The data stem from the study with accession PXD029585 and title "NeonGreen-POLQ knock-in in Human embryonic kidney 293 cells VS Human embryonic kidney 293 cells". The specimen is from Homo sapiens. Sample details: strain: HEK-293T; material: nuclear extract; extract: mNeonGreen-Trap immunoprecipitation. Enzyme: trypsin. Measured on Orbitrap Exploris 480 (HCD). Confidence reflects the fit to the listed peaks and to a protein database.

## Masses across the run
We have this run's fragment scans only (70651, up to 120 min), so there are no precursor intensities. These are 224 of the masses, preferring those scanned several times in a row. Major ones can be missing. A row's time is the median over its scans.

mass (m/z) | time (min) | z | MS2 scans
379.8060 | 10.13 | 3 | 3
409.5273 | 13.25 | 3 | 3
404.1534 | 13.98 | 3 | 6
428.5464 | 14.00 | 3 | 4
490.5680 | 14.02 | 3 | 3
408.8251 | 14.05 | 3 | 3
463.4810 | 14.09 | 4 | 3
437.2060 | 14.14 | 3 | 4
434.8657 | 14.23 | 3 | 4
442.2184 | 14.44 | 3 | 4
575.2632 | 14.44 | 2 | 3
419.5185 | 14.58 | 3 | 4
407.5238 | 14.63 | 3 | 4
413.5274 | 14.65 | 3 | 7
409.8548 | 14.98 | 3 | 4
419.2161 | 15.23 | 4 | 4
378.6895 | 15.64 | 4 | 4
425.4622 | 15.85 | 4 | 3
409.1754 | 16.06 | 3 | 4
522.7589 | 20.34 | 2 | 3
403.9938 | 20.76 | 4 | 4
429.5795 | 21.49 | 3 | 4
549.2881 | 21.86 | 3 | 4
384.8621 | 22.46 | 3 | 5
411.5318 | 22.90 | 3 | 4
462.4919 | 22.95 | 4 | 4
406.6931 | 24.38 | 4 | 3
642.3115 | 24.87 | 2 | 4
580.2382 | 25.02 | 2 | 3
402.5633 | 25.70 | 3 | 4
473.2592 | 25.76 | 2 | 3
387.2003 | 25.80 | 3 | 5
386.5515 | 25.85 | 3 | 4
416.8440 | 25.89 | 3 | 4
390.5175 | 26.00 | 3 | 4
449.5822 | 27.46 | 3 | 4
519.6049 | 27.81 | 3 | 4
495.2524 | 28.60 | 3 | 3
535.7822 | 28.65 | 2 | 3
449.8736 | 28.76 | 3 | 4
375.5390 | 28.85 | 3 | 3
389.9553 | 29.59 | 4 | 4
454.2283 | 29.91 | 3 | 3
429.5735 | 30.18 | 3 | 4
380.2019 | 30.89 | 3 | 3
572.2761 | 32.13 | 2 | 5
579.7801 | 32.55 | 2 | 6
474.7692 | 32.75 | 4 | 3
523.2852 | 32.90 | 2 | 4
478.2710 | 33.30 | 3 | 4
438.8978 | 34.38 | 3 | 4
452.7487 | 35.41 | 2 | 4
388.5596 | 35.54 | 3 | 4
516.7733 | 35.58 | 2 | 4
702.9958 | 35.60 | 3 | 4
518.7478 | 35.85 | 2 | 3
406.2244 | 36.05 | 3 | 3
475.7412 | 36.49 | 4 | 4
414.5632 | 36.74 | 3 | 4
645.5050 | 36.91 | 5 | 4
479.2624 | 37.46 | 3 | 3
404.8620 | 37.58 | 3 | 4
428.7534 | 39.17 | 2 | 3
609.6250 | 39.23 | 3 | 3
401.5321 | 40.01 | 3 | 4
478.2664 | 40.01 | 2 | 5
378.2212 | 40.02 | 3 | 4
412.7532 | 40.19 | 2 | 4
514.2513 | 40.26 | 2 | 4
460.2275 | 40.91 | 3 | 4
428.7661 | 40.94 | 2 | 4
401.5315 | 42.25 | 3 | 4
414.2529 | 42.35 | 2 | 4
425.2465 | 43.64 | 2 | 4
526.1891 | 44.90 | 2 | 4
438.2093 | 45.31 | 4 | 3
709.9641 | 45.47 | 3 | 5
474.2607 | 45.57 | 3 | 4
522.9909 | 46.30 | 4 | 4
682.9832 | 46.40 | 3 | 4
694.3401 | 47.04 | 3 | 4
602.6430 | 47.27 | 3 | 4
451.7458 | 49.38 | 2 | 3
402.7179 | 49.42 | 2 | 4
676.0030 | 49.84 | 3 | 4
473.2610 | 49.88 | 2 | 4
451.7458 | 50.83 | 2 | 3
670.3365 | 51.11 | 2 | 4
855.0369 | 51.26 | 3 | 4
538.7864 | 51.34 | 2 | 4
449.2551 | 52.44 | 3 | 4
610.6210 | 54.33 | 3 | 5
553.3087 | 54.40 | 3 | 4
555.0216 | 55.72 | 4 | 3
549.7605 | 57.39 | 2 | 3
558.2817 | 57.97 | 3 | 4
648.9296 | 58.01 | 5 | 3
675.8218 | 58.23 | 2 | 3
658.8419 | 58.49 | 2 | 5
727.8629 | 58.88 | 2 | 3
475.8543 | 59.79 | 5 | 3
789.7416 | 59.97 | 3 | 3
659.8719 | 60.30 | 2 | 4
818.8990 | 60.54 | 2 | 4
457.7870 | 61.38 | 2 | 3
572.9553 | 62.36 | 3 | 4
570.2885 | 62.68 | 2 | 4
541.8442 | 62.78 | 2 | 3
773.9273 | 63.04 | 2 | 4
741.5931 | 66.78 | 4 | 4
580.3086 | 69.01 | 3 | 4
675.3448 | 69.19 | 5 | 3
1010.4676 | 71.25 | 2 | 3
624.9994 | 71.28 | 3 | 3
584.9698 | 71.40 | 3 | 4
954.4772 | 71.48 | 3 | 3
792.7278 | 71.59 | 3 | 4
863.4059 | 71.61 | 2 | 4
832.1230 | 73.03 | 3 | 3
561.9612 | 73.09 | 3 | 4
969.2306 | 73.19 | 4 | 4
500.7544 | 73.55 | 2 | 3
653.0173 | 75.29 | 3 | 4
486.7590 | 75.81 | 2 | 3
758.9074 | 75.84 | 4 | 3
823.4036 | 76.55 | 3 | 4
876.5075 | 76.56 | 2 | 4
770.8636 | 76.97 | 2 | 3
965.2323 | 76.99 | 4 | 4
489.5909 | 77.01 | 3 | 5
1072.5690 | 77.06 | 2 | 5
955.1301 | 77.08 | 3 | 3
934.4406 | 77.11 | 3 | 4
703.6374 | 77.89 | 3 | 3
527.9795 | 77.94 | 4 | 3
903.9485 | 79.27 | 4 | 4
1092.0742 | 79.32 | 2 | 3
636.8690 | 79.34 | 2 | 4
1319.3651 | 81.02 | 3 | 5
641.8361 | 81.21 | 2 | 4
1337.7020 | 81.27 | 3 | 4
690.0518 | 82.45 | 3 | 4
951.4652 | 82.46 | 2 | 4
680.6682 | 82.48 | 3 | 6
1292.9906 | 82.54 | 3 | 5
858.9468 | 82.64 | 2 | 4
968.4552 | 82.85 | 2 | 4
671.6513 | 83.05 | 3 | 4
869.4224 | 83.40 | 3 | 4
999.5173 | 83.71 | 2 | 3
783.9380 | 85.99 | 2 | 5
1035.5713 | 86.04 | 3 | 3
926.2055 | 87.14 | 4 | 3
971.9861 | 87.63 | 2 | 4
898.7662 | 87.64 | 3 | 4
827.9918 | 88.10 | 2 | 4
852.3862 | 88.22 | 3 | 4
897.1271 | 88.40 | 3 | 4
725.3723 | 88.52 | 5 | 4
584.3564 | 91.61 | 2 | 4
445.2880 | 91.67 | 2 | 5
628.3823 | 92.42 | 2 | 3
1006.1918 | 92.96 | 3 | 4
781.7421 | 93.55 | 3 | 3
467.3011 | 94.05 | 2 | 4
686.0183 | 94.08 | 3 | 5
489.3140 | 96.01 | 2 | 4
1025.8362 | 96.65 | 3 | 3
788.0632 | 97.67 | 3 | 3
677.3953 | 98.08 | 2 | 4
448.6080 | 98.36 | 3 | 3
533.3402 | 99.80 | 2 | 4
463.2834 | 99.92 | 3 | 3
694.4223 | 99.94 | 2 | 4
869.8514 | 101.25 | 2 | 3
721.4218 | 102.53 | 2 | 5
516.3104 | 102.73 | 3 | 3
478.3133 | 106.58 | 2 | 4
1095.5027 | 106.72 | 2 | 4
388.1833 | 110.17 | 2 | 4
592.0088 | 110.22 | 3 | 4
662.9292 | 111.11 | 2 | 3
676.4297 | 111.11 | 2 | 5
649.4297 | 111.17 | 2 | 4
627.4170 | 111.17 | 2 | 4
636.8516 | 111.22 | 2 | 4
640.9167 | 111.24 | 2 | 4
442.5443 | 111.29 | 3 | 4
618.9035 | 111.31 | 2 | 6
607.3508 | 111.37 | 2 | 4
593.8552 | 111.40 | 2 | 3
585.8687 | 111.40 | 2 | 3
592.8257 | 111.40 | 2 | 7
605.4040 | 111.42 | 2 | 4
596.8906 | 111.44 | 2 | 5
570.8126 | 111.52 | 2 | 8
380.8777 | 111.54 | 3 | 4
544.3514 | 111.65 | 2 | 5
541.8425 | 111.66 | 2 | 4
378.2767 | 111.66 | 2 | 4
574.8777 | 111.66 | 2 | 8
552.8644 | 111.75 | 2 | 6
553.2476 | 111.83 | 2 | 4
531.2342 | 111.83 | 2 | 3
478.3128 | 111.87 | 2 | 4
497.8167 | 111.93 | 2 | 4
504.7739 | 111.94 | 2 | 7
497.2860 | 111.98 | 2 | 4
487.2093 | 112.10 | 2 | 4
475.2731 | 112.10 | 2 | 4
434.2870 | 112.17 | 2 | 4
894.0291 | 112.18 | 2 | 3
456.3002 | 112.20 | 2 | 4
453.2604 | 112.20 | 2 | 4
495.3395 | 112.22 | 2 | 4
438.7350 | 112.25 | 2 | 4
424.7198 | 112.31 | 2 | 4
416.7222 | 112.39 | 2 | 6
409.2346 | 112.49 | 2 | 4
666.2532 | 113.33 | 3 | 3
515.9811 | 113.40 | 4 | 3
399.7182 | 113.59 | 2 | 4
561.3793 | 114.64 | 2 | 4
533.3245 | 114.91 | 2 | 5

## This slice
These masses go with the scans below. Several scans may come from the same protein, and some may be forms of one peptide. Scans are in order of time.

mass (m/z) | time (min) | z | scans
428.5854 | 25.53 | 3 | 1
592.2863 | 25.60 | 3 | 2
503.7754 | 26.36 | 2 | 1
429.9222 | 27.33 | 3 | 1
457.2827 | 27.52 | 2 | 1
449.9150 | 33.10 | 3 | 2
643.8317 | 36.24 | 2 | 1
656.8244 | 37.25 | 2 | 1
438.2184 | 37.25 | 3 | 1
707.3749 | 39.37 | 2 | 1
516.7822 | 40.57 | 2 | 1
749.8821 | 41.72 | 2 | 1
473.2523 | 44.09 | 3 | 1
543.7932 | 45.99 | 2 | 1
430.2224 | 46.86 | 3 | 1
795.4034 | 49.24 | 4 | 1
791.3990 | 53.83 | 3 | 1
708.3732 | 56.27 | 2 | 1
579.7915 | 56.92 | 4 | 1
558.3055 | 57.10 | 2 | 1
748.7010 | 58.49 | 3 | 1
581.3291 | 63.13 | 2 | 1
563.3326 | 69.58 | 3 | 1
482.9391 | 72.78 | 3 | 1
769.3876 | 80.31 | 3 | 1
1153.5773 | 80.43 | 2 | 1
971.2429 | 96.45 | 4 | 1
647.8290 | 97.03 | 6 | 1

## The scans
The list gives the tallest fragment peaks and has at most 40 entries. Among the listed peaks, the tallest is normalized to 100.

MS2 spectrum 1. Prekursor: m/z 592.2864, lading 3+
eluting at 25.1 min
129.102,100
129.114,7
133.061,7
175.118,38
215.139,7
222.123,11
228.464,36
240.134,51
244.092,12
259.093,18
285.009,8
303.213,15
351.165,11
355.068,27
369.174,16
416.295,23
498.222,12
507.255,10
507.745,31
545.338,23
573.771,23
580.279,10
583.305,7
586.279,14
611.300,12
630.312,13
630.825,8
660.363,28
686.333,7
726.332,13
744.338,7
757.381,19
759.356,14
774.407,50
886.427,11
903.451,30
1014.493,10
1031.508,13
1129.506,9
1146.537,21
First choice: EKEEIDQENDELKR [99%]
Peak identities:
129.102,100 "none"
129.114,7 "imm. R"
133.061,7 "none"
175.118,38 "y1"
215.139,7 "none"
222.123,11 "none"
228.464,36 "none"
240.134,51 "b2-H2O"
244.092,12 "internal DQ"
259.093,18 "internal EE"
285.009,8 "none"
303.213,15 "y2"
351.165,11 "none"
355.068,27 "none"
369.174,16 "b3-H2O"
416.295,23 "y3"
498.222,12 "b4-H2O"
507.255,10 "y8-H2O 2+"
507.745,31 "y8-NH3 2+"
545.338,23 "y4"
573.771,23 "y9 2+"
580.279,10 "none"
583.305,7 "none"
586.279,14 "precursor-H2O 3+"
611.300,12 "b5-H2O"
630.312,13 "y10 2+"
630.825,8 "none"
660.363,28 "y5"
686.333,7 "none"
726.332,13 "b6-H2O"
744.338,7 "b6"
757.381,19 "y6-NH3"
759.356,14 "y12 2+"
774.407,50 "y6"
886.427,11 "y7-NH3"
903.451,30 "y7"
1014.493,10 "none"
1031.508,13 "y8"
1129.506,9 "y9-NH3"
1146.537,21 "y9"

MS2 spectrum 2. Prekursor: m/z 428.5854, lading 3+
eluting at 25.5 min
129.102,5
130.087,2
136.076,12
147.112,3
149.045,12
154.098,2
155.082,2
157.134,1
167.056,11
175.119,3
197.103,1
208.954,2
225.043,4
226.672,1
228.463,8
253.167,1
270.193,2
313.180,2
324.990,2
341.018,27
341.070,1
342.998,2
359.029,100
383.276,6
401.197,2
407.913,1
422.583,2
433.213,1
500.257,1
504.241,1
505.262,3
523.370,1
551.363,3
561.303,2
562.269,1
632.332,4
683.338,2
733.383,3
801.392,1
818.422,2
First choice: LRLPATAEREK [90%]
Peak identities:
129.102,5 "y1-H2O"
130.087,2 "y1-NH3"
136.076,12 "none"
147.112,3 "y1"
149.045,12 "none"
154.098,2 "none"
155.082,2 "none"
157.134,1 "none"
167.056,11 "none"
175.119,3 "none"
197.103,1 "none"
208.954,2 "none"
225.043,4 "none"
226.672,1 "none"
228.463,8 "none"
253.167,1 "b2-NH3"
270.193,2 "b2"
313.180,2 "none"
324.990,2 "none"
341.018,27 "none"
341.070,1 "none"
342.998,2 "none"
359.029,100 "none"
383.276,6 "b3"
401.197,2 "none"
407.913,1 "none"
422.583,2 "precursor-H2O 3+"
433.213,1 "none"
500.257,1 "none"
504.241,1 "none"
505.262,3 "none"
523.370,1 "a5"
551.363,3 "b5"
561.303,2 "y4"
562.269,1 "none"
632.332,4 "y5"
683.338,2 "none"
733.383,3 "y6"
801.392,1 "none"
818.422,2 "none"

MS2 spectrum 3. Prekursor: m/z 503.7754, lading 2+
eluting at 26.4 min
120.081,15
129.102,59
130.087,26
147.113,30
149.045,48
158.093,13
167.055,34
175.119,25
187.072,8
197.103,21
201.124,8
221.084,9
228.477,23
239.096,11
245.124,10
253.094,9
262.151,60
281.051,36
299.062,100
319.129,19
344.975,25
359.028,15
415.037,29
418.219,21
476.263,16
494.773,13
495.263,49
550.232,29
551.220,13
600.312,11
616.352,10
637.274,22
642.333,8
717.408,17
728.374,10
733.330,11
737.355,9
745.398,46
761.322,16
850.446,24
First choice: RLQFAESR [99%]
Peak identities:
120.081,15 "imm. F"
129.102,59 "none"
130.087,26 "none"
147.113,30 "none"
149.045,48 "none"
158.093,13 "y1-NH3"
167.055,34 "none"
175.119,25 "y1"
187.072,8 "none"
197.103,21 "none"
201.124,8 "none"
221.084,9 "none"
228.477,23 "none"
239.096,11 "none"
245.124,10 "y2-NH3"
253.094,9 "none"
262.151,60 "y2"
281.051,36 "none"
299.062,100 "none"
319.129,19 "none"
344.975,25 "none"
359.028,15 "none"
415.037,29 "none"
418.219,21 "none"
476.263,16 "none"
494.773,13 "precursor-H2O 2+"
495.263,49 "precursor-NH3 2+"
550.232,29 "none"
551.220,13 "none"
600.312,11 "none"
616.352,10 "b5"
637.274,22 "none"
642.333,8 "none"
717.408,17 "a6"
728.374,10 "b6-NH3"
733.330,11 "none"
737.355,9 "y6"
745.398,46 "b6"
761.322,16 "none"
850.446,24 "y7"

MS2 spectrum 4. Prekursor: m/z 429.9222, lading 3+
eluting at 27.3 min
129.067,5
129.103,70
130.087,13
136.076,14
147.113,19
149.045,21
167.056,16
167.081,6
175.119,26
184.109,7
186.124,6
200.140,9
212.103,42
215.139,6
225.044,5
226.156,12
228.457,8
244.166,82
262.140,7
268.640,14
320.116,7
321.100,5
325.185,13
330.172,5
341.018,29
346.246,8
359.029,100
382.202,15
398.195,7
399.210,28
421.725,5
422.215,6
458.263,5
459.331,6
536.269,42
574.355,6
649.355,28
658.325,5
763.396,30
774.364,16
First choice: LKELETDIAKK [90%]
Peak identities:
129.067,5 "none"
129.103,70 "y1-H2O"
130.087,13 "y1-NH3"
136.076,14 "none"
147.113,19 "y1"
149.045,21 "none"
167.056,16 "none"
167.081,6 "none"
175.119,26 "none"
184.109,7 "none"
186.124,6 "none"
200.140,9 "none"
212.103,42 "none"
215.139,6 "none"
225.044,5 "none"
226.156,12 "none"
228.457,8 "none"
244.166,82 "none"
262.140,7 "none"
268.640,14 "none"
320.116,7 "none"
321.100,5 "none"
325.185,13 "none"
330.172,5 "none"
341.018,29 "none"
346.246,8 "y3"
359.029,100 "none"
382.202,15 "none"
398.195,7 "none"
399.210,28 "none"
421.725,5 "none"
422.215,6 "none"
458.263,5 "none"
459.331,6 "y4"
536.269,42 "none"
574.355,6 "y5"
649.355,28 "none"
658.325,5 "none"
763.396,30 "none"
774.364,16 "none"

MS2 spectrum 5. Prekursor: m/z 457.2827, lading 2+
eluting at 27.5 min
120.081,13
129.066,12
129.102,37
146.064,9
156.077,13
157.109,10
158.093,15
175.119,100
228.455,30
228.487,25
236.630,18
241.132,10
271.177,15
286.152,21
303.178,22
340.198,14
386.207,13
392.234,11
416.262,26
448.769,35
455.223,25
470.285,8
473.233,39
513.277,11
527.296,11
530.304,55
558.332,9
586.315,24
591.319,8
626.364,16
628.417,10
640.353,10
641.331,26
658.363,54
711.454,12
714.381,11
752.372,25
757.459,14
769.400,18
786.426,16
First choice: RELQVLR [99%]
Peak identities:
120.081,13 "none"
129.066,12 "none"
129.102,37 "none"
146.064,9 "none"
156.077,13 "none"
157.109,10 "y1-H2O"
158.093,15 "y1-NH3"
175.119,100 "y1"
228.455,30 "none"
228.487,25 "none"
236.630,18 "none"
241.132,10 "none"
271.177,15 "y2-NH3"
286.152,21 "b2"
303.178,22 "none"
340.198,14 "none"
386.207,13 "none"
392.234,11 "none"
416.262,26 "none"
448.769,35 "precursor-NH3 2+"
455.223,25 "none"
470.285,8 "none"
473.233,39 "none"
513.277,11 "none"
527.296,11 "b4"
530.304,55 "none"
558.332,9 "none"
586.315,24 "none"
591.319,8 "none"
626.364,16 "b5"
628.417,10 "y5"
640.353,10 "none"
641.331,26 "none"
658.363,54 "none"
711.454,12 "none"
714.381,11 "none"
752.372,25 "none"
757.459,14 "y6"
769.400,18 "none"
786.426,16 "none"

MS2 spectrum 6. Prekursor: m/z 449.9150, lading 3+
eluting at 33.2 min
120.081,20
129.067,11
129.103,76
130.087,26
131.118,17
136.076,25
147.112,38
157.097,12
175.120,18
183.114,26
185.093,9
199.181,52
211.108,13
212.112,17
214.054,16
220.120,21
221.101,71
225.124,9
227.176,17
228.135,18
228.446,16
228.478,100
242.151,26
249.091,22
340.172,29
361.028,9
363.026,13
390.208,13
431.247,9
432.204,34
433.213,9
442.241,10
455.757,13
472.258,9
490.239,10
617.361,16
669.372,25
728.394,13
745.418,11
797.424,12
First choice: TM[Oxidation]IQLQNDKLK [99%]
Peak identities:
120.081,20 "none"
129.067,11 "none"
129.103,76 "y1-H2O"
130.087,26 "y1-NH3"
131.118,17 "none"
136.076,25 "none"
147.112,38 "y1"
157.097,12 "none"
175.120,18 "none"
183.114,26 "none"
185.093,9 "b2-CH4SO"
199.181,52 "none"
211.108,13 "none"
212.112,17 "none"
214.054,16 "none"
220.120,21 "none"
221.101,71 "none"
225.124,9 "none"
227.176,17 "none"
228.135,18 "none"
228.446,16 "none"
228.478,100 "none"
242.151,26 "none"
249.091,22 "b2"
340.172,29 "none"
361.028,9 "none"
363.026,13 "none"
390.208,13 "none"
431.247,9 "none"
432.204,34 "none"
433.213,9 "none"
442.241,10 "none"
455.757,13 "none"
472.258,9 "none"
490.239,10 "b4"
617.361,16 "y5"
669.372,25 "none"
728.394,13 "y6-NH3"
745.418,11 "y6"
797.424,12 "none"

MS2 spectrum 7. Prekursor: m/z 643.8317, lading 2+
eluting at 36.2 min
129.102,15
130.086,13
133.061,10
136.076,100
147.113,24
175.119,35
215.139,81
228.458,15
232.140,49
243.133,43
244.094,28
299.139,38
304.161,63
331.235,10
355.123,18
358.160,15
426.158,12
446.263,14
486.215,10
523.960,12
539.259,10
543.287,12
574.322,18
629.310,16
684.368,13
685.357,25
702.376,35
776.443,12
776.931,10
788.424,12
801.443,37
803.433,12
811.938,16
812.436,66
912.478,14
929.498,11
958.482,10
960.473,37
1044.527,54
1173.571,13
First choice: LEDQVQQDAIK [99%]
Peak identities:
129.102,15 "y1-H2O"
130.086,13 "y1-NH3"
133.061,10 "none"
136.076,100 "none"
147.113,24 "y1"
175.119,35 "none"
215.139,81 "a2"
228.458,15 "none"
232.140,49 "none"
243.133,43 "b2"
244.094,28 "internal DQ"
299.139,38 "none"
304.161,63 "none"
331.235,10 "y3"
355.123,18 "none"
358.160,15 "b3"
426.158,12 "none"
446.263,14 "y4"
486.215,10 "b4"
523.960,12 "none"
539.259,10 "none"
543.287,12 "none"
574.322,18 "y5"
629.310,16 "none"
684.368,13 "y6-H2O"
685.357,25 "y6-NH3"
702.376,35 "y6"
776.443,12 "none"
776.931,10 "none"
788.424,12 "none"
801.443,37 "y7"
803.433,12 "none"
811.938,16 "none"
812.436,66 "none"
912.478,14 "y8-NH3"
929.498,11 "y8"
958.482,10 "none"
960.473,37 "none"
1044.527,54 "y9"
1173.571,13 "y10"

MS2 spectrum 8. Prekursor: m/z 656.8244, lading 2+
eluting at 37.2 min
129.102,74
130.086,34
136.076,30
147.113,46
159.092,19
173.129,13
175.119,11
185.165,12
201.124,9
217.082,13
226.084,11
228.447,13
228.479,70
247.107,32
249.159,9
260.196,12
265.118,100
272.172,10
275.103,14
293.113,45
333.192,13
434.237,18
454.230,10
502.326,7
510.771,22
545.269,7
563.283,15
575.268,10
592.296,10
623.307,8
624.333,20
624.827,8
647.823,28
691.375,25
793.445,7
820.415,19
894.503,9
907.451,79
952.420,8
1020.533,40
First choice: EYLSEKETWK [99%]
Peak identities:
129.102,74 "y1-H2O"
130.086,34 "y1-NH3"
136.076,30 "imm. Y"
147.113,46 "y1"
159.092,19 "imm. W"
173.129,13 "internal LS-CO"
175.119,11 "none"
185.165,12 "none"
201.124,9 "internal LS"
217.082,13 "internal SE"
226.084,11 "none"
228.447,13 "none"
228.479,70 "none"
247.107,32 "none"
249.159,9 "none"
260.196,12 "none"
265.118,100 "a2"
272.172,10 "none"
275.103,14 "b2-H2O"
293.113,45 "b2"
333.192,13 "y2"
434.237,18 "y3"
454.230,10 "y7 2+"
502.326,7 "none"
510.771,22 "y8 2+"
545.269,7 "y4-H2O"
563.283,15 "y4"
575.268,10 "none"
592.296,10 "y9 2+"
623.307,8 "none"
624.333,20 "none"
624.827,8 "none"
647.823,28 "precursor-H2O 2+"
691.375,25 "y5"
793.445,7 "none"
820.415,19 "y6"
894.503,9 "none"
907.451,79 "y7"
952.420,8 "none"
1020.533,40 "y8"

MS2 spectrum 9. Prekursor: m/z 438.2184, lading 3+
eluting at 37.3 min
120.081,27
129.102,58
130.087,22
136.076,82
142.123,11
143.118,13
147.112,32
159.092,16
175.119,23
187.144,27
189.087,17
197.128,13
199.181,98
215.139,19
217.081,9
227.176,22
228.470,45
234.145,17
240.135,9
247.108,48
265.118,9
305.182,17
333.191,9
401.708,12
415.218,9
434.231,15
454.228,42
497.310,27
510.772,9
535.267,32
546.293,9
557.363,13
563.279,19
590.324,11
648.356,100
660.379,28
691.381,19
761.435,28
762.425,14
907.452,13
The same neutral mass as scan 8, in a different charge state and at about the same time. The peaks in common include scan 8's y1, y2, y4, y5, y7, y7 2+ and y8 2+.
First choice: EYLSEKETWK [99%]
Peak identities:
120.081,27 "none"
129.102,58 "y1-H2O"
130.087,22 "y1-NH3"
136.076,82 "imm. Y"
142.123,11 "none"
143.118,13 "none"
147.112,32 "y1"
159.092,16 "imm. W"
175.119,23 "none"
187.144,27 "none"
189.087,17 "none"
197.128,13 "none"
199.181,98 "none"
215.139,19 "none"
217.081,9 "none"
227.176,22 "none"
228.470,45 "none"
234.145,17 "none"
240.135,9 "none"
247.108,48 "none"
265.118,9 "a2"
305.182,17 "none"
333.191,9 "y2"
401.708,12 "y6-H2O 2+"
415.218,9 "none"
434.231,15 "none"
454.228,42 "y7 2+"
497.310,27 "none"
510.772,9 "y8 2+"
535.267,32 "none"
546.293,9 "none"
557.363,13 "none"
563.279,19 "y4"
590.324,11 "none"
648.356,100 "none"
660.379,28 "none"
691.381,19 "y5"
761.435,28 "none"
762.425,14 "none"
907.452,13 "y7"

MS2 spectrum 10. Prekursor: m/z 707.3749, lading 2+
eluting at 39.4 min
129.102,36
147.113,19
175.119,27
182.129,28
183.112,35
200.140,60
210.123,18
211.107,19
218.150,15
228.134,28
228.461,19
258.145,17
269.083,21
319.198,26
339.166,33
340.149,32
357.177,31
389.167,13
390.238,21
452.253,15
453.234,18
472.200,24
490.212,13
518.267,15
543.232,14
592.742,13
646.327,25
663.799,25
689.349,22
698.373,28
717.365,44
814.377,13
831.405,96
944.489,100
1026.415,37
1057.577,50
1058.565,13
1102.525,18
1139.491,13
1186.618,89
First choice: QVEILNAQQQSR [99%]
Peak identities:
129.102,36 "none"
147.113,19 "none"
175.119,27 "y1"
182.129,28 "none"
183.112,35 "none"
200.140,60 "a2"
210.123,18 "b2-H2O"
211.107,19 "b2-NH3"
218.150,15 "none"
228.134,28 "b2"
228.461,19 "none"
258.145,17 "none"
269.083,21 "none"
319.198,26 "none"
339.166,33 "b3-H2O"
340.149,32 "b3-NH3"
357.177,31 "b3"
389.167,13 "none"
390.238,21 "none"
452.253,15 "b4-H2O"
453.234,18 "b4-NH3"
472.200,24 "none"
490.212,13 "none"
518.267,15 "y4"
543.232,14 "none"
592.742,13 "none"
646.327,25 "y5"
663.799,25 "none"
689.349,22 "none"
698.373,28 "precursor-H2O 2+"
717.365,44 "y6"
814.377,13 "y7-NH3"
831.405,96 "y7"
944.489,100 "y8"
1026.415,37 "none"
1057.577,50 "y9"
1058.565,13 "none"
1102.525,18 "none"
1139.491,13 "none"
1186.618,89 "y10"

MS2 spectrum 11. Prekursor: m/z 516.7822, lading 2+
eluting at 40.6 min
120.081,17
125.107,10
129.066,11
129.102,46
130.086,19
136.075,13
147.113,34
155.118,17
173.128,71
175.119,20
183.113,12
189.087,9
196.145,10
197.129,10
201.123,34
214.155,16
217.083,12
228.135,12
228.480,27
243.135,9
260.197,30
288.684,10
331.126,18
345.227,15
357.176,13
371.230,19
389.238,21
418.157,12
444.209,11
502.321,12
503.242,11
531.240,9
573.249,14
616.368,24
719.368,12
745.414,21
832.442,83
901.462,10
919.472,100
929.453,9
First choice: LSSENIELK [99%]
Peak identities:
120.081,17 "none"
125.107,10 "none"
129.066,11 "none"
129.102,46 "y1-H2O"
130.086,19 "y1-NH3"
136.075,13 "none"
147.113,34 "y1"
155.118,17 "none"
173.128,71 "a2"
175.119,20 "none"
183.113,12 "b2-H2O"
189.087,9 "internal SE-CO"
196.145,10 "none"
197.129,10 "none"
201.123,34 "b2"
214.155,16 "none"
217.083,12 "internal SE"
228.135,12 "internal NI"
228.480,27 "none"
243.135,9 "internal IE"
260.197,30 "y2"
288.684,10 "none"
331.126,18 "internal SEN"
345.227,15 "none"
357.176,13 "internal ENI"
371.230,19 "y3-H2O"
389.238,21 "y3"
418.157,12 "internal SSEN"
444.209,11 "internal SENI"
502.321,12 "y4"
503.242,11 "none"
531.240,9 "b5"
573.249,14 "none"
616.368,24 "y5"
719.368,12 "none"
745.414,21 "y6"
832.442,83 "y7"
901.462,10 "y8-H2O"
919.472,100 "y8"
929.453,9 "none"

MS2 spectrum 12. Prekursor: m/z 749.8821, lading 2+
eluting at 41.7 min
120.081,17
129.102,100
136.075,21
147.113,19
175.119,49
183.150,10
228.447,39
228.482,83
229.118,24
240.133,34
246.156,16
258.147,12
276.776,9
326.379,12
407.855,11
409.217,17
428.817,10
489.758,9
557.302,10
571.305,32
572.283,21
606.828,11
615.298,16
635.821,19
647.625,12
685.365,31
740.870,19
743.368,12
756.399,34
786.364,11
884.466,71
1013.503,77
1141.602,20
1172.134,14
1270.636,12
First choice: LDEKEQALYYAR [99%]
Peak identities:
120.081,17 "none"
129.102,100 "none"
136.075,21 "imm. Y"
147.113,19 "none"
175.119,49 "y1"
183.150,10 "none"
228.447,39 "none"
228.482,83 "none"
229.118,24 "b2"
240.133,34 "none"
246.156,16 "y2"
258.147,12 "none"
276.776,9 "none"
326.379,12 "none"
407.855,11 "none"
409.217,17 "y3"
428.817,10 "none"
489.758,9 "none"
557.302,10 "none"
571.305,32 "y9 2+"
572.283,21 "y4"
606.828,11 "none"
615.298,16 "b5"
635.821,19 "y10 2+"
647.625,12 "none"
685.365,31 "y5"
740.870,19 "precursor-H2O 2+"
743.368,12 "b6"
756.399,34 "y6"
786.364,11 "none"
884.466,71 "y7"
1013.503,77 "y8"
1141.602,20 "y9"
1172.134,14 "none"
1270.636,12 "y10"

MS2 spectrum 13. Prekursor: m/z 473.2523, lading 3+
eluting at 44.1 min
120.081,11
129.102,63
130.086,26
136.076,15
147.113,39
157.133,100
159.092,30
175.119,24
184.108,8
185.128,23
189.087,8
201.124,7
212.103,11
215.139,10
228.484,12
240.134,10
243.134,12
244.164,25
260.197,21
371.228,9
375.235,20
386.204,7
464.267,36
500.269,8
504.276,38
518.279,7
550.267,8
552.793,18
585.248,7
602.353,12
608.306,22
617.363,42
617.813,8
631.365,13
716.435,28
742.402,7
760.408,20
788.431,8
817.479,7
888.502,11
First choice: ALESEKELEELK [99%]
Peak identities:
120.081,11 "none"
129.102,63 "y1-H2O"
130.086,26 "y1-NH3"
136.076,15 "none"
147.113,39 "y1"
157.133,100 "a2"
159.092,30 "none"
175.119,24 "none"
184.108,8 "none"
185.128,23 "b2"
189.087,8 "none"
201.124,7 "none"
212.103,11 "none"
215.139,10 "internal LE-CO"
228.484,12 "none"
240.134,10 "none"
243.134,12 "internal LE"
244.164,25 "none"
260.197,21 "y2"
371.228,9 "y3-H2O"
375.235,20 "none"
386.204,7 "none"
464.267,36 "none"
500.269,8 "y4-H2O"
504.276,38 "none"
518.279,7 "y4"
550.267,8 "none"
552.793,18 "y9 2+"
585.248,7 "none"
602.353,12 "none"
608.306,22 "y10-H2O 2+"
617.363,42 "none"
617.813,8 "none"
631.365,13 "y5"
716.435,28 "none"
742.402,7 "y6-H2O"
760.408,20 "y6"
788.431,8 "none"
817.479,7 "none"
888.502,11 "y7"
Probably mixed in: QTVLESIR (2+, m/z 473.27): y1 175.119, y3 375.235, y4 504.276, y5 617.363, y7 817.479

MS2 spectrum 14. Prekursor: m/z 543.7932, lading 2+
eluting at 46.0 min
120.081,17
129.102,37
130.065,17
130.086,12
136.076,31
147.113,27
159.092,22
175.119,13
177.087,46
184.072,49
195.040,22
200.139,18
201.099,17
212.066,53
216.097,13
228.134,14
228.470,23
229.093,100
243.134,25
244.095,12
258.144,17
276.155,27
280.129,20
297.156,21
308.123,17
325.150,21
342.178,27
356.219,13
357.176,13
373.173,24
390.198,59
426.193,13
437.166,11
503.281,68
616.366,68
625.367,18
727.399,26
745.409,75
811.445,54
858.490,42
First choice: NNLEILNEK [99%]
Peak identities:
120.081,17 "none"
129.102,37 "y1-H2O"
130.065,17 "none"
130.086,12 "y1-NH3"
136.076,31 "none"
147.113,27 "y1"
159.092,22 "none"
175.119,13 "none"
177.087,46 "none"
184.072,49 "none"
195.040,22 "none"
200.139,18 "internal NL-CO"
201.099,17 "a2"
212.066,53 "b2-NH3"
216.097,13 "internal NE-CO"
228.134,14 "internal NL"
228.470,23 "none"
229.093,100 "b2"
243.134,25 "internal LE"
244.095,12 "internal NE"
258.144,17 "y2-H2O"
276.155,27 "y2"
280.129,20 "none"
297.156,21 "none"
308.123,17 "none"
325.150,21 "b3-NH3"
342.178,27 "b3"
356.219,13 "internal LEI"
357.176,13 "internal NLE"
373.173,24 "y3-NH3"
390.198,59 "y3"
426.193,13 "none"
437.166,11 "none"
503.281,68 "y4"
616.366,68 "y5"
625.367,18 "none"
727.399,26 "y6-H2O"
745.409,75 "y6"
811.445,54 "none"
858.490,42 "y7"

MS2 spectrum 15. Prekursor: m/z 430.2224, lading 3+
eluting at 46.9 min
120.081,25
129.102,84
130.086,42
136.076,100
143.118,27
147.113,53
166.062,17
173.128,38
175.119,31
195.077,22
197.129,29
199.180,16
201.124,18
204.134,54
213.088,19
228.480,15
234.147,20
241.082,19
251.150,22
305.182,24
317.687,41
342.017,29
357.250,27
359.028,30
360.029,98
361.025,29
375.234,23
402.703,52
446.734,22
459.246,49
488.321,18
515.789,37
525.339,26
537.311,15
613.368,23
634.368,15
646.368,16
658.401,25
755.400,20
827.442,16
First choice: EELIRWEEGK [99%]
Peak identities:
120.081,25 "none"
129.102,84 "y1-H2O"
130.086,42 "y1-NH3"
136.076,100 "none"
143.118,27 "none"
147.113,53 "y1"
166.062,17 "none"
173.128,38 "none"
175.119,31 "none"
195.077,22 "none"
197.129,29 "none"
199.180,16 "none"
201.124,18 "none"
204.134,54 "y2"
213.088,19 "none"
228.480,15 "none"
234.147,20 "none"
241.082,19 "b2-H2O"
251.150,22 "none"
305.182,24 "none"
317.687,41 "none"
342.017,29 "none"
357.250,27 "none"
359.028,30 "none"
360.029,98 "none"
361.025,29 "none"
375.234,23 "none"
402.703,52 "y6 2+"
446.734,22 "none"
459.246,49 "y7 2+"
488.321,18 "none"
515.789,37 "y8 2+"
525.339,26 "none"
537.311,15 "none"
613.368,23 "none"
634.368,15 "none"
646.368,16 "none"
658.401,25 "none"
755.400,20 "none"
827.442,16 "b6"

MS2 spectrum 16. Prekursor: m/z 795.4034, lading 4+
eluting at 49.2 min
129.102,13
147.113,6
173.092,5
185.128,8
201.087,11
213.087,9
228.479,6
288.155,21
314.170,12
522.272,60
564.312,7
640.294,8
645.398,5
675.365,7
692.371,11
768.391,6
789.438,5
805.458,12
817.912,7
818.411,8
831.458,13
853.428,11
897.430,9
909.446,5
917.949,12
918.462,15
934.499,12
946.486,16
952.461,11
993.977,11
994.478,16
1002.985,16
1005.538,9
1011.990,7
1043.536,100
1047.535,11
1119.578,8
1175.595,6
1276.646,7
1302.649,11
First choice: AELIHQIEANKDQSGAESTIPDADQLKEK [99%]
Peak identities:
129.102,13 "y1-H2O"
147.113,6 "y1"
173.092,5 "a2"
185.128,8 "none"
201.087,11 "b2"
213.087,9 "internal PD"
228.479,6 "none"
288.155,21 "none"
314.170,12 "b3"
522.272,60 "y9 2+"
564.312,7 "b5"
640.294,8 "internal PDADQL"
645.398,5 "y5"
675.365,7 "none"
692.371,11 "b6"
768.391,6 "none"
789.438,5 "none"
805.458,12 "b7"
817.912,7 "b15 2+"
818.411,8 "b15 2+ isotope"
831.458,13 "y7"
853.428,11 "b16 2+"
897.430,9 "none"
909.446,5 "none"
917.949,12 "b17 2+"
918.462,15 "none"
934.499,12 "b8"
946.486,16 "y8"
952.461,11 "b18-H2O 2+"
993.977,11 "none"
994.478,16 "none"
1002.985,16 "b19-H2O 2+"
1005.538,9 "b9"
1011.990,7 "b19 2+"
1043.536,100 "y9"
1047.535,11 "none"
1119.578,8 "b10"
1175.595,6 "none"
1276.646,7 "none"
1302.649,11 "none"

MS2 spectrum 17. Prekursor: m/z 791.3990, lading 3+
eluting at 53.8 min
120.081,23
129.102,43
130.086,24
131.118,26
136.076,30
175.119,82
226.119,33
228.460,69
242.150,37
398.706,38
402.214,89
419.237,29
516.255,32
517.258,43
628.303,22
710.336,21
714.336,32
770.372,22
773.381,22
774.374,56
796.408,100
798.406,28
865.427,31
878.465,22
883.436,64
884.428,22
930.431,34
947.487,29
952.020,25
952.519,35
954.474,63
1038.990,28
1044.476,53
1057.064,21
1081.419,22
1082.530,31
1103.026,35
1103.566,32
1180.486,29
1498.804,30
First choice: NRENSLTDNLNDLNNELQKK [60%]; or something else [40%]
Peak identities:
120.081,23 "none"
129.102,43 "y1-H2O"
130.086,24 "y1-NH3"
131.118,26 "none"
136.076,30 "none"
175.119,82 "none"
226.119,33 "none"
228.460,69 "none"
242.150,37 "none"
398.706,38 "none"
402.214,89 "none"
419.237,29 "none"
516.255,32 "none"
517.258,43 "none"
628.303,22 "none"
710.336,21 "none"
714.336,32 "none"
770.372,22 "none"
773.381,22 "none"
774.374,56 "none"
796.408,100 "none"
798.406,28 "none"
865.427,31 "none"
878.465,22 "none"
883.436,64 "none"
884.428,22 "none"
930.431,34 "b8"
947.487,29 "none"
952.020,25 "none"
952.519,35 "none"
954.474,63 "none"
1038.990,28 "none"
1044.476,53 "b9"
1057.064,21 "none"
1081.419,22 "none"
1082.530,31 "none"
1103.026,35 "none"
1103.566,32 "none"
1180.486,29 "none"
1498.804,30 "none"

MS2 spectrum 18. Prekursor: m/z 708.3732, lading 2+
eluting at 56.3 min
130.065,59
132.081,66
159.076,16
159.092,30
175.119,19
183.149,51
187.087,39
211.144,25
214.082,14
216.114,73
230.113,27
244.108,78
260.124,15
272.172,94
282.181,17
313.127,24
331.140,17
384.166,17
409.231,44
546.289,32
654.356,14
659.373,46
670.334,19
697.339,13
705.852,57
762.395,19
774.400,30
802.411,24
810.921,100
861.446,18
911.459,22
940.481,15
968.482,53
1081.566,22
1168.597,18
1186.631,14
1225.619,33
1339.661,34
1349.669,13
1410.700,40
First choice: TQVEDLNENLLK [60%]; or something else [40%]
Peak identities:
130.065,59 "none"
132.081,66 "none"
159.076,16 "none"
159.092,30 "none"
175.119,19 "none"
183.149,51 "none"
187.087,39 "none"
211.144,25 "none"
214.082,14 "none"
216.114,73 "none"
230.113,27 "b2"
244.108,78 "none"
260.124,15 "none"
272.172,94 "none"
282.181,17 "none"
313.127,24 "none"
331.140,17 "none"
384.166,17 "none"
409.231,44 "none"
546.289,32 "none"
654.356,14 "none"
659.373,46 "none"
670.334,19 "none"
697.339,13 "none"
705.852,57 "none"
762.395,19 "none"
774.400,30 "none"
802.411,24 "none"
810.921,100 "none"
861.446,18 "none"
911.459,22 "none"
940.481,15 "none"
968.482,53 "none"
1081.566,22 "none"
1168.597,18 "none"
1186.631,14 "y10"
1225.619,33 "none"
1339.661,34 "none"
1349.669,13 "none"
1410.700,40 "none"

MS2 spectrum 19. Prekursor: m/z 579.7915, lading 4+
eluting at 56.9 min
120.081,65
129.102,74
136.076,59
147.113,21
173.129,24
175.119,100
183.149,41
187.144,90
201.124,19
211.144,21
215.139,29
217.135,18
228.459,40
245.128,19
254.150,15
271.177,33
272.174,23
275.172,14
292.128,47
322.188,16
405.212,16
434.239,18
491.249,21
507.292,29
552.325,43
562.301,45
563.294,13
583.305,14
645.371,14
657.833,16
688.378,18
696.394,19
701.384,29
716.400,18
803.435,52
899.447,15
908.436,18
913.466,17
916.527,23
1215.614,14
First choice: TISSLEEEIVQQNKFHEER [60%]; or something else [40%]
Peak identities:
120.081,65 "imm. F"
129.102,74 "none"
136.076,59 "none"
147.113,21 "none"
173.129,24 "none"
175.119,100 "y1"
183.149,41 "none"
187.144,90 "a2"
201.124,19 "none"
211.144,21 "none"
215.139,29 "b2"
217.135,18 "none"
228.459,40 "none"
245.128,19 "none"
254.150,15 "none"
271.177,33 "none"
272.174,23 "none"
275.172,14 "none"
292.128,47 "none"
322.188,16 "none"
405.212,16 "none"
434.239,18 "none"
491.249,21 "none"
507.292,29 "none"
552.325,43 "none"
562.301,45 "none"
563.294,13 "none"
583.305,14 "none"
645.371,14 "none"
657.833,16 "y10 2+"
688.378,18 "none"
696.394,19 "none"
701.384,29 "none"
716.400,18 "none"
803.435,52 "none"
899.447,15 "none"
908.436,18 "none"
913.466,17 "none"
916.527,23 "none"
1215.614,14 "none"

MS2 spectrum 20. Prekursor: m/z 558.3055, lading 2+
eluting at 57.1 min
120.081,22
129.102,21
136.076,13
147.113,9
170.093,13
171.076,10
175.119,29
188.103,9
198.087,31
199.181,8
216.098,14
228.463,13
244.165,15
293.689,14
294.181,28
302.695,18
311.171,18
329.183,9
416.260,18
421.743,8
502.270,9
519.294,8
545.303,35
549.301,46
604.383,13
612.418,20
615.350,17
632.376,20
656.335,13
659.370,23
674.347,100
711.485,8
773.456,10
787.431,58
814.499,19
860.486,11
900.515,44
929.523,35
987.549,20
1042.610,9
First choice: QSLIEELQR [99%]
Peak identities:
120.081,22 "none"
129.102,21 "none"
136.076,13 "none"
147.113,9 "none"
170.093,13 "none"
171.076,10 "none"
175.119,29 "y1"
188.103,9 "a2"
198.087,31 "b2-H2O"
199.181,8 "none"
216.098,14 "b2"
228.463,13 "none"
244.165,15 "none"
293.689,14 "none"
294.181,28 "none"
302.695,18 "none"
311.171,18 "b3-H2O"
329.183,9 "b3"
416.260,18 "y3"
421.743,8 "none"
502.270,9 "none"
519.294,8 "none"
545.303,35 "y4"
549.301,46 "precursor-H2O 2+"
604.383,13 "none"
612.418,20 "none"
615.350,17 "none"
632.376,20 "none"
656.335,13 "y5-H2O"
659.370,23 "none"
674.347,100 "y5"
711.485,8 "none"
773.456,10 "none"
787.431,58 "y6"
814.499,19 "none"
860.486,11 "none"
900.515,44 "y7"
929.523,35 "none"
987.549,20 "y8"
1042.610,9 "none"

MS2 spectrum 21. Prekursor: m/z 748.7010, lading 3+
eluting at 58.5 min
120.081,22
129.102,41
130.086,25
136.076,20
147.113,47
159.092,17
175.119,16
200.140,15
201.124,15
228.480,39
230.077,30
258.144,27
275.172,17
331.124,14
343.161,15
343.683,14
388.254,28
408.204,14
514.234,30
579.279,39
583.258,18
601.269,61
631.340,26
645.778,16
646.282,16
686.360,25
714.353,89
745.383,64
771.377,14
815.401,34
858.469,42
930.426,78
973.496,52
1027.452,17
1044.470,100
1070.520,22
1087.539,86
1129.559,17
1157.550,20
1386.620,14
First choice: NRENSLTDNLNDLNNELQK [99%]
Peak identities:
120.081,22 "none"
129.102,41 "y1-H2O"
130.086,25 "y1-NH3"
136.076,20 "none"
147.113,47 "y1"
159.092,17 "none"
175.119,16 "none"
200.140,15 "none"
201.124,15 "internal SL"
228.480,39 "none"
230.077,30 "internal DN"
258.144,27 "y2-NH3"
275.172,17 "y2"
331.124,14 "internal ENS"
343.161,15 "internal DNL"
343.683,14 "none"
388.254,28 "y3"
408.204,14 "b7 2+"
514.234,30 "b4"
579.279,39 "b10 2+"
583.258,18 "b5-H2O"
601.269,61 "b5"
631.340,26 "y5"
645.778,16 "none"
646.282,16 "none"
686.360,25 "a6"
714.353,89 "b6"
745.383,64 "y6"
771.377,14 "none"
815.401,34 "b7"
858.469,42 "y7"
930.426,78 "b8"
973.496,52 "y8"
1027.452,17 "b9-NH3"
1044.470,100 "b9"
1070.520,22 "y9-NH3"
1087.539,86 "y9"
1129.559,17 "a10"
1157.550,20 "b10"
1386.620,14 "b12"

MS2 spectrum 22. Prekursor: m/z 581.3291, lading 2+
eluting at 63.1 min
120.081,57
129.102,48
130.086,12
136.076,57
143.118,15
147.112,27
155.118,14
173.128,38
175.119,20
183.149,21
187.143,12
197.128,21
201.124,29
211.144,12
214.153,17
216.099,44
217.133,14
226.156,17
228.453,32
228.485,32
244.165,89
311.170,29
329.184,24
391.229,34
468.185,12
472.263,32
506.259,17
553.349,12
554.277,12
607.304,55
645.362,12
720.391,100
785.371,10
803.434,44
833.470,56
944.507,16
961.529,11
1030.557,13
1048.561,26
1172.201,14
First choice: LSQILTDFPK [99%]
Peak identities:
120.081,57 "imm. F"
129.102,48 "y1-H2O"
130.086,12 "y1-NH3"
136.076,57 "none"
143.118,15 "none"
147.112,27 "y1"
155.118,14 "none"
173.128,38 "a2"
175.119,20 "none"
183.149,21 "none"
187.143,12 "none"
197.128,21 "none"
201.124,29 "b2"
211.144,12 "none"
214.153,17 "none"
216.099,44 "internal SQ"
217.133,14 "none"
226.156,17 "y2-H2O"
228.453,32 "none"
228.485,32 "none"
244.165,89 "y2"
311.170,29 "b3-H2O"
329.184,24 "b3"
391.229,34 "y3"
468.185,12 "none"
472.263,32 "y8-H2O 2+"
506.259,17 "y4"
553.349,12 "none"
554.277,12 "none"
607.304,55 "y5"
645.362,12 "none"
720.391,100 "y6"
785.371,10 "none"
803.434,44 "none"
833.470,56 "y7"
944.507,16 "y8-NH3"
961.529,11 "y8"
1030.557,13 "y9-H2O"
1048.561,26 "y9"
1172.201,14 "none"

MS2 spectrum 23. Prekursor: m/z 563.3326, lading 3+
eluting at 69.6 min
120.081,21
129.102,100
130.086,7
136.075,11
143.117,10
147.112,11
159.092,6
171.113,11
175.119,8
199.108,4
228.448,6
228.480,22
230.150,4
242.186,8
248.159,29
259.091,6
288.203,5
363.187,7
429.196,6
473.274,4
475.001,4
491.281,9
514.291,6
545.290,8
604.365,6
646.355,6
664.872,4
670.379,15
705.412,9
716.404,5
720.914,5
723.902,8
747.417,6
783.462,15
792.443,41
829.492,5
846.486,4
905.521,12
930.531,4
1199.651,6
First choice: LKGLEELISTLKDTK [99%]
Peak identities:
120.081,21 "none"
129.102,100 "y1-H2O"
130.086,7 "y1-NH3"
136.075,11 "none"
143.117,10 "internal GL-CO"
147.112,11 "y1"
159.092,6 "none"
171.113,11 "internal GL"
175.119,8 "none"
199.108,4 "none"
228.448,6 "none"
228.480,22 "none"
230.150,4 "y2-H2O"
242.186,8 "b2"
248.159,29 "y2"
259.091,6 "internal EE"
288.203,5 "none"
363.187,7 "y3"
429.196,6 "internal GLEE"
473.274,4 "y4-H2O"
475.001,4 "none"
491.281,9 "y4"
514.291,6 "none"
545.290,8 "none"
604.365,6 "y5"
646.355,6 "none"
664.872,4 "none"
670.379,15 "b6"
705.412,9 "y6"
716.404,5 "none"
720.914,5 "b13 2+"
723.902,8 "y13 2+"
747.417,6 "none"
783.462,15 "b7"
792.443,41 "y7"
829.492,5 "none"
846.486,4 "none"
905.521,12 "y8"
930.531,4 "none"
1199.651,6 "none"

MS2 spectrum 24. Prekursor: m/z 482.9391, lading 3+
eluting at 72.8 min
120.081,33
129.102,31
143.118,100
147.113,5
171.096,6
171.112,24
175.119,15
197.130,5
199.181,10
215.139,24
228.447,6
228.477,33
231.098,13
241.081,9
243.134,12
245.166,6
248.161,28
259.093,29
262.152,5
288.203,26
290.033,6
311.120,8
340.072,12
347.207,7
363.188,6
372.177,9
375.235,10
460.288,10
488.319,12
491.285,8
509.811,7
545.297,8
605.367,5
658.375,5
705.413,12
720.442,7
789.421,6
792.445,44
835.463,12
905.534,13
Relative to scan 23, the neutral mass is about 241.18 Da lighter. Recurring here: that scan's y1, y2, y3, y4, y6, y7 and y8.
First choice: GLEELISTLKDTK [99%]
Peak identities:
120.081,33 "none"
129.102,31 "y1-H2O"
143.118,100 "a2"
147.113,5 "y1"
171.096,6 "none"
171.112,24 "b2"
175.119,15 "none"
197.130,5 "none"
199.181,10 "none"
215.139,24 "none"
228.447,6 "none"
228.477,33 "none"
231.098,13 "none"
241.081,9 "none"
243.134,12 "none"
245.166,6 "none"
248.161,28 "y2"
259.093,29 "none"
262.152,5 "none"
288.203,26 "none"
290.033,6 "none"
311.120,8 "none"
340.072,12 "none"
347.207,7 "none"
363.188,6 "y3"
372.177,9 "internal LEE"
375.235,10 "none"
460.288,10 "none"
488.319,12 "none"
491.285,8 "y4"
509.811,7 "y9 2+"
545.297,8 "none"
605.367,5 "none"
658.375,5 "none"
705.413,12 "y6"
720.442,7 "none"
789.421,6 "none"
792.445,44 "y7"
835.463,12 "none"
905.534,13 "y8"

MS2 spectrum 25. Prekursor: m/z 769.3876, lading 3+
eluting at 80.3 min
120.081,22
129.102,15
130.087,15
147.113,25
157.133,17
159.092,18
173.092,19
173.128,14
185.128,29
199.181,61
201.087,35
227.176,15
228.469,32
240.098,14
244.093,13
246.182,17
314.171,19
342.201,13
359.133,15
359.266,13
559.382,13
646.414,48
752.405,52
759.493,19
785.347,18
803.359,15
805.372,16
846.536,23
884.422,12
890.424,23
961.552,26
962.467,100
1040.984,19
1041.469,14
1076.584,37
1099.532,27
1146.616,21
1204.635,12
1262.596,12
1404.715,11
First choice: LAEMEQTVAEQDDSLSSLLVK [99%]
Peak identities:
120.081,22 "none"
129.102,15 "y1-H2O"
130.087,15 "y1-NH3"
147.113,25 "y1"
157.133,17 "a2"
159.092,18 "none"
173.092,19 "internal AE-CO"
173.128,14 "none"
185.128,29 "b2"
199.181,61 "internal LL-CO"
201.087,35 "internal AE"
227.176,15 "internal LL"
228.469,32 "none"
240.098,14 "none"
244.093,13 "internal QD"
246.182,17 "y2"
314.171,19 "b3"
342.201,13 "none"
359.133,15 "none"
359.266,13 "y3"
559.382,13 "y5"
646.414,48 "y6"
752.405,52 "y14 2+"
759.493,19 "y7"
785.347,18 "b7-H2O"
803.359,15 "b7"
805.372,16 "none"
846.536,23 "y8"
884.422,12 "b8-H2O"
890.424,23 "none"
961.552,26 "y9"
962.467,100 "none"
1040.984,19 "none"
1041.469,14 "none"
1076.584,37 "y10"
1099.532,27 "none"
1146.616,21 "none"
1204.635,12 "y11"
1262.596,12 "none"
1404.715,11 "y13"

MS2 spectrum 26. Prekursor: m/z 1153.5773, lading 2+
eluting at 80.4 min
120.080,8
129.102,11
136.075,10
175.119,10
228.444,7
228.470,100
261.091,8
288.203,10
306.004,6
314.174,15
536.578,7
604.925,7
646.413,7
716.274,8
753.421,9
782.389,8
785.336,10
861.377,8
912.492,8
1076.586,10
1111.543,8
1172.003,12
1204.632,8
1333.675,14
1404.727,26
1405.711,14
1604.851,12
The same neutral mass as scan 25, in a different charge state and at about the same time. Recurring here: that scan's b3, y6, y10, y11 and y13.
First choice: LAEMEQTVAEQDDSLSSLLVK [90%]
Peak identities:
120.080,8 "none"
129.102,11 "y1-H2O"
136.075,10 "none"
175.119,10 "none"
228.444,7 "none"
228.470,100 "none"
261.091,8 "none"
288.203,10 "none"
306.004,6 "none"
314.174,15 "b3"
536.578,7 "none"
604.925,7 "none"
646.413,7 "y6"
716.274,8 "none"
753.421,9 "none"
782.389,8 "none"
785.336,10 "b7-H2O"
861.377,8 "none"
912.492,8 "none"
1076.586,10 "y10"
1111.543,8 "none"
1172.003,12 "none"
1204.632,8 "y11"
1333.675,14 "y12"
1404.727,26 "y13"
1405.711,14 "none"
1604.851,12 "y15"

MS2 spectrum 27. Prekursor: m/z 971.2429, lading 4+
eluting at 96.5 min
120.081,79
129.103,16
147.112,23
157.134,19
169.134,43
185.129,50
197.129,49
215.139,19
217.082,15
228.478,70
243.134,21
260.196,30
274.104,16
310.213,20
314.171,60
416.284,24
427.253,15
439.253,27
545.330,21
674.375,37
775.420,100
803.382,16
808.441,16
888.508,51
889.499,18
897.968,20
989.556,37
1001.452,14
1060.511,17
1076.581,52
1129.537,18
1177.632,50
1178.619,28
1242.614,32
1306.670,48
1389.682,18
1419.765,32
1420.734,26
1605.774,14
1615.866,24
First choice: IAELSEDDQKIFTDLQSEGFPVIETSTLTEEGVIK [99%]
Peak identities:
120.081,79 "imm. F"
129.103,16 "y1-H2O"
147.112,23 "y1"
157.134,19 "a2"
169.134,43 "internal PV-CO"
185.129,50 "b2"
197.129,49 "internal PV"
215.139,19 "internal TL"
217.082,15 "internal SE"
228.478,70 "none"
243.134,21 "internal EL"
260.196,30 "y2"
274.104,16 "internal SEG"
310.213,20 "internal PVI"
314.171,60 "b3"
416.284,24 "y4"
427.253,15 "b4"
439.253,27 "internal PVIE"
545.330,21 "y5"
674.375,37 "y6"
775.420,100 "y7"
803.382,16 "b14 2+"
808.441,16 "y15 2+"
888.508,51 "y8"
889.499,18 "none"
897.968,20 "none"
989.556,37 "y9"
1001.452,14 "b9"
1060.511,17 "b19 2+"
1076.581,52 "y10"
1129.537,18 "b10"
1177.632,50 "y11"
1178.619,28 "none"
1242.614,32 "b11"
1306.670,48 "y12"
1389.682,18 "b12"
1419.765,32 "y13"
1420.734,26 "none"
1605.774,14 "b14"
1615.866,24 "y15"

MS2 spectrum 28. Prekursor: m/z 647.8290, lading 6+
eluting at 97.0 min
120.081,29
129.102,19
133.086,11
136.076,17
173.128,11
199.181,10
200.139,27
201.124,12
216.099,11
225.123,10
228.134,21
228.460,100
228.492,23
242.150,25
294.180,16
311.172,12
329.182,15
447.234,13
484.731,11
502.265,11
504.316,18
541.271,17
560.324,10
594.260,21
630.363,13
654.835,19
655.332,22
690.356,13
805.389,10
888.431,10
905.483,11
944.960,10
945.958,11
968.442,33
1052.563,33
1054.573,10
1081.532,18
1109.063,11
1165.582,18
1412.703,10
First choice: LSQILTDFPKLDDIHPFYADLMNILYDKDHYK [90%]
Peak identities:
120.081,29 "imm. F"
129.102,19 "y1-H2O"
133.086,11 "none"
136.076,17 "imm. Y"
173.128,11 "a2"
199.181,10 "none"
200.139,27 "none"
201.124,12 "b2"
216.099,11 "none"
225.123,10 "none"
228.134,21 "none"
228.460,100 "none"
228.492,23 "none"
242.150,25 "none"
294.180,16 "none"
311.172,12 "b3-H2O"
329.182,15 "b3"
447.234,13 "y3"
484.731,11 "y7 2+"
502.265,11 "none"
504.316,18 "none"
541.271,17 "y8 2+"
560.324,10 "none"
594.260,21 "internal PFYAD"
630.363,13 "none"
654.835,19 "y10 2+"
655.332,22 "y10 2+ isotope"
690.356,13 "y5"
805.389,10 "y6"
888.431,10 "none"
905.483,11 "none"
944.960,10 "none"
945.958,11 "none"
968.442,33 "y7"
1052.563,33 "none"
1054.573,10 "none"
1081.532,18 "y8"
1109.063,11 "none"
1165.582,18 "b20 2+"
1412.703,10 "none"

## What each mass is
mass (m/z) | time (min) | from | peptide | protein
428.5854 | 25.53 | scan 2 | LRLPATAEREK | CEP290
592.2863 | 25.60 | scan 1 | EKEEIDQENDELKR | CEP290
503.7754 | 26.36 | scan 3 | RLQFAESR | CEP290
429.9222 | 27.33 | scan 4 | LKELETDIAKK | CEP290
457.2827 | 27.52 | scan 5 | RELQVLR | CEP290
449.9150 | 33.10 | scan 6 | TM[Oxidation]IQLQNDKLK | CEP290
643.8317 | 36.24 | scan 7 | LEDQVQQDAIK | CEP290
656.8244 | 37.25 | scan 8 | EYLSEKETWK | CEP290
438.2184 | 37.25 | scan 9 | EYLSEKETWK | CEP290
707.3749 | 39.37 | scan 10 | QVEILNAQQQSR | CEP290
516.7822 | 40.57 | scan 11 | LSSENIELK | CEP290
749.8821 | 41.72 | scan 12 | LDEKEQALYYAR | CEP290
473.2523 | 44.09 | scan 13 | ALESEKELEELK | CEP290
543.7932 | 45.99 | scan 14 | NNLEILNEK | CEP290
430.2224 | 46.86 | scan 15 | EELIRWEEGK | CEP290
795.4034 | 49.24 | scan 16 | AELIHQIEANKDQSGAESTIPDADQLKEK | CEP290
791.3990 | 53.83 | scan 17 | NRENSLTDNLNDLNNELQKK (uncertain) | CEP290, if the peptide is right
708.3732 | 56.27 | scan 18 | TQVEDLNENLLK (uncertain) | CEP290, if the peptide is right
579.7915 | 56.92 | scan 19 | TISSLEEEIVQQNKFHEER (uncertain) | CEP290, if the peptide is right
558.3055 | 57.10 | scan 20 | QSLIEELQR | CEP290
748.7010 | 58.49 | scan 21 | NRENSLTDNLNDLNNELQK | CEP290
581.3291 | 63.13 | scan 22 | LSQILTDFPK | GTPBP4
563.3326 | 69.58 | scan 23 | LKGLEELISTLKDTK | CEP290
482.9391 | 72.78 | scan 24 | GLEELISTLKDTK | CEP290
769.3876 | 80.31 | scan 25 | LAEMEQTVAEQDDSLSSLLVK | CEP290
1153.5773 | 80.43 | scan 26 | LAEMEQTVAEQDDSLSSLLVK | CEP290
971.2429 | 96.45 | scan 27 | IAELSEDDQKIFTDLQSEGFPVIETSTLTEEGVIK | GTPBP4
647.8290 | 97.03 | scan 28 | LSQILTDFPKLDDIHPFYADLMNILYDKDHYK | GTPBP4

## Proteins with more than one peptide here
- Scans 1, 2, 3, 4, 5, 6, 7, 8, 9, 10, 11, 12, 13, 14, 15, 16, 20, 21, 23, 24, 25 and 26: 20 peptides of Centrosomal protein of 290 kDa (CEP290, O15078). These scans cover residues 825-834, 847-857, 1165-1176, 1242-1253, 1289-1299, 1325-1339, 1507-1517, 1623-1643, 1810-1828, 1839-1852, 1871-1879, 1907-1916, 1979-1990, 2068-2076, 2228-2236, 2247-2254, 2279-2289, 2339-2345 and 2356-2384 of its 2479 residues. Scans 17, 18 and 19 may belong here too.
- Scans 22, 27 and 28: 3 peptides of GTP-binding protein 4 (GTPBP4, Q9BZE4). These scans cover residues 62-93 and 296-330 of its 634 residues.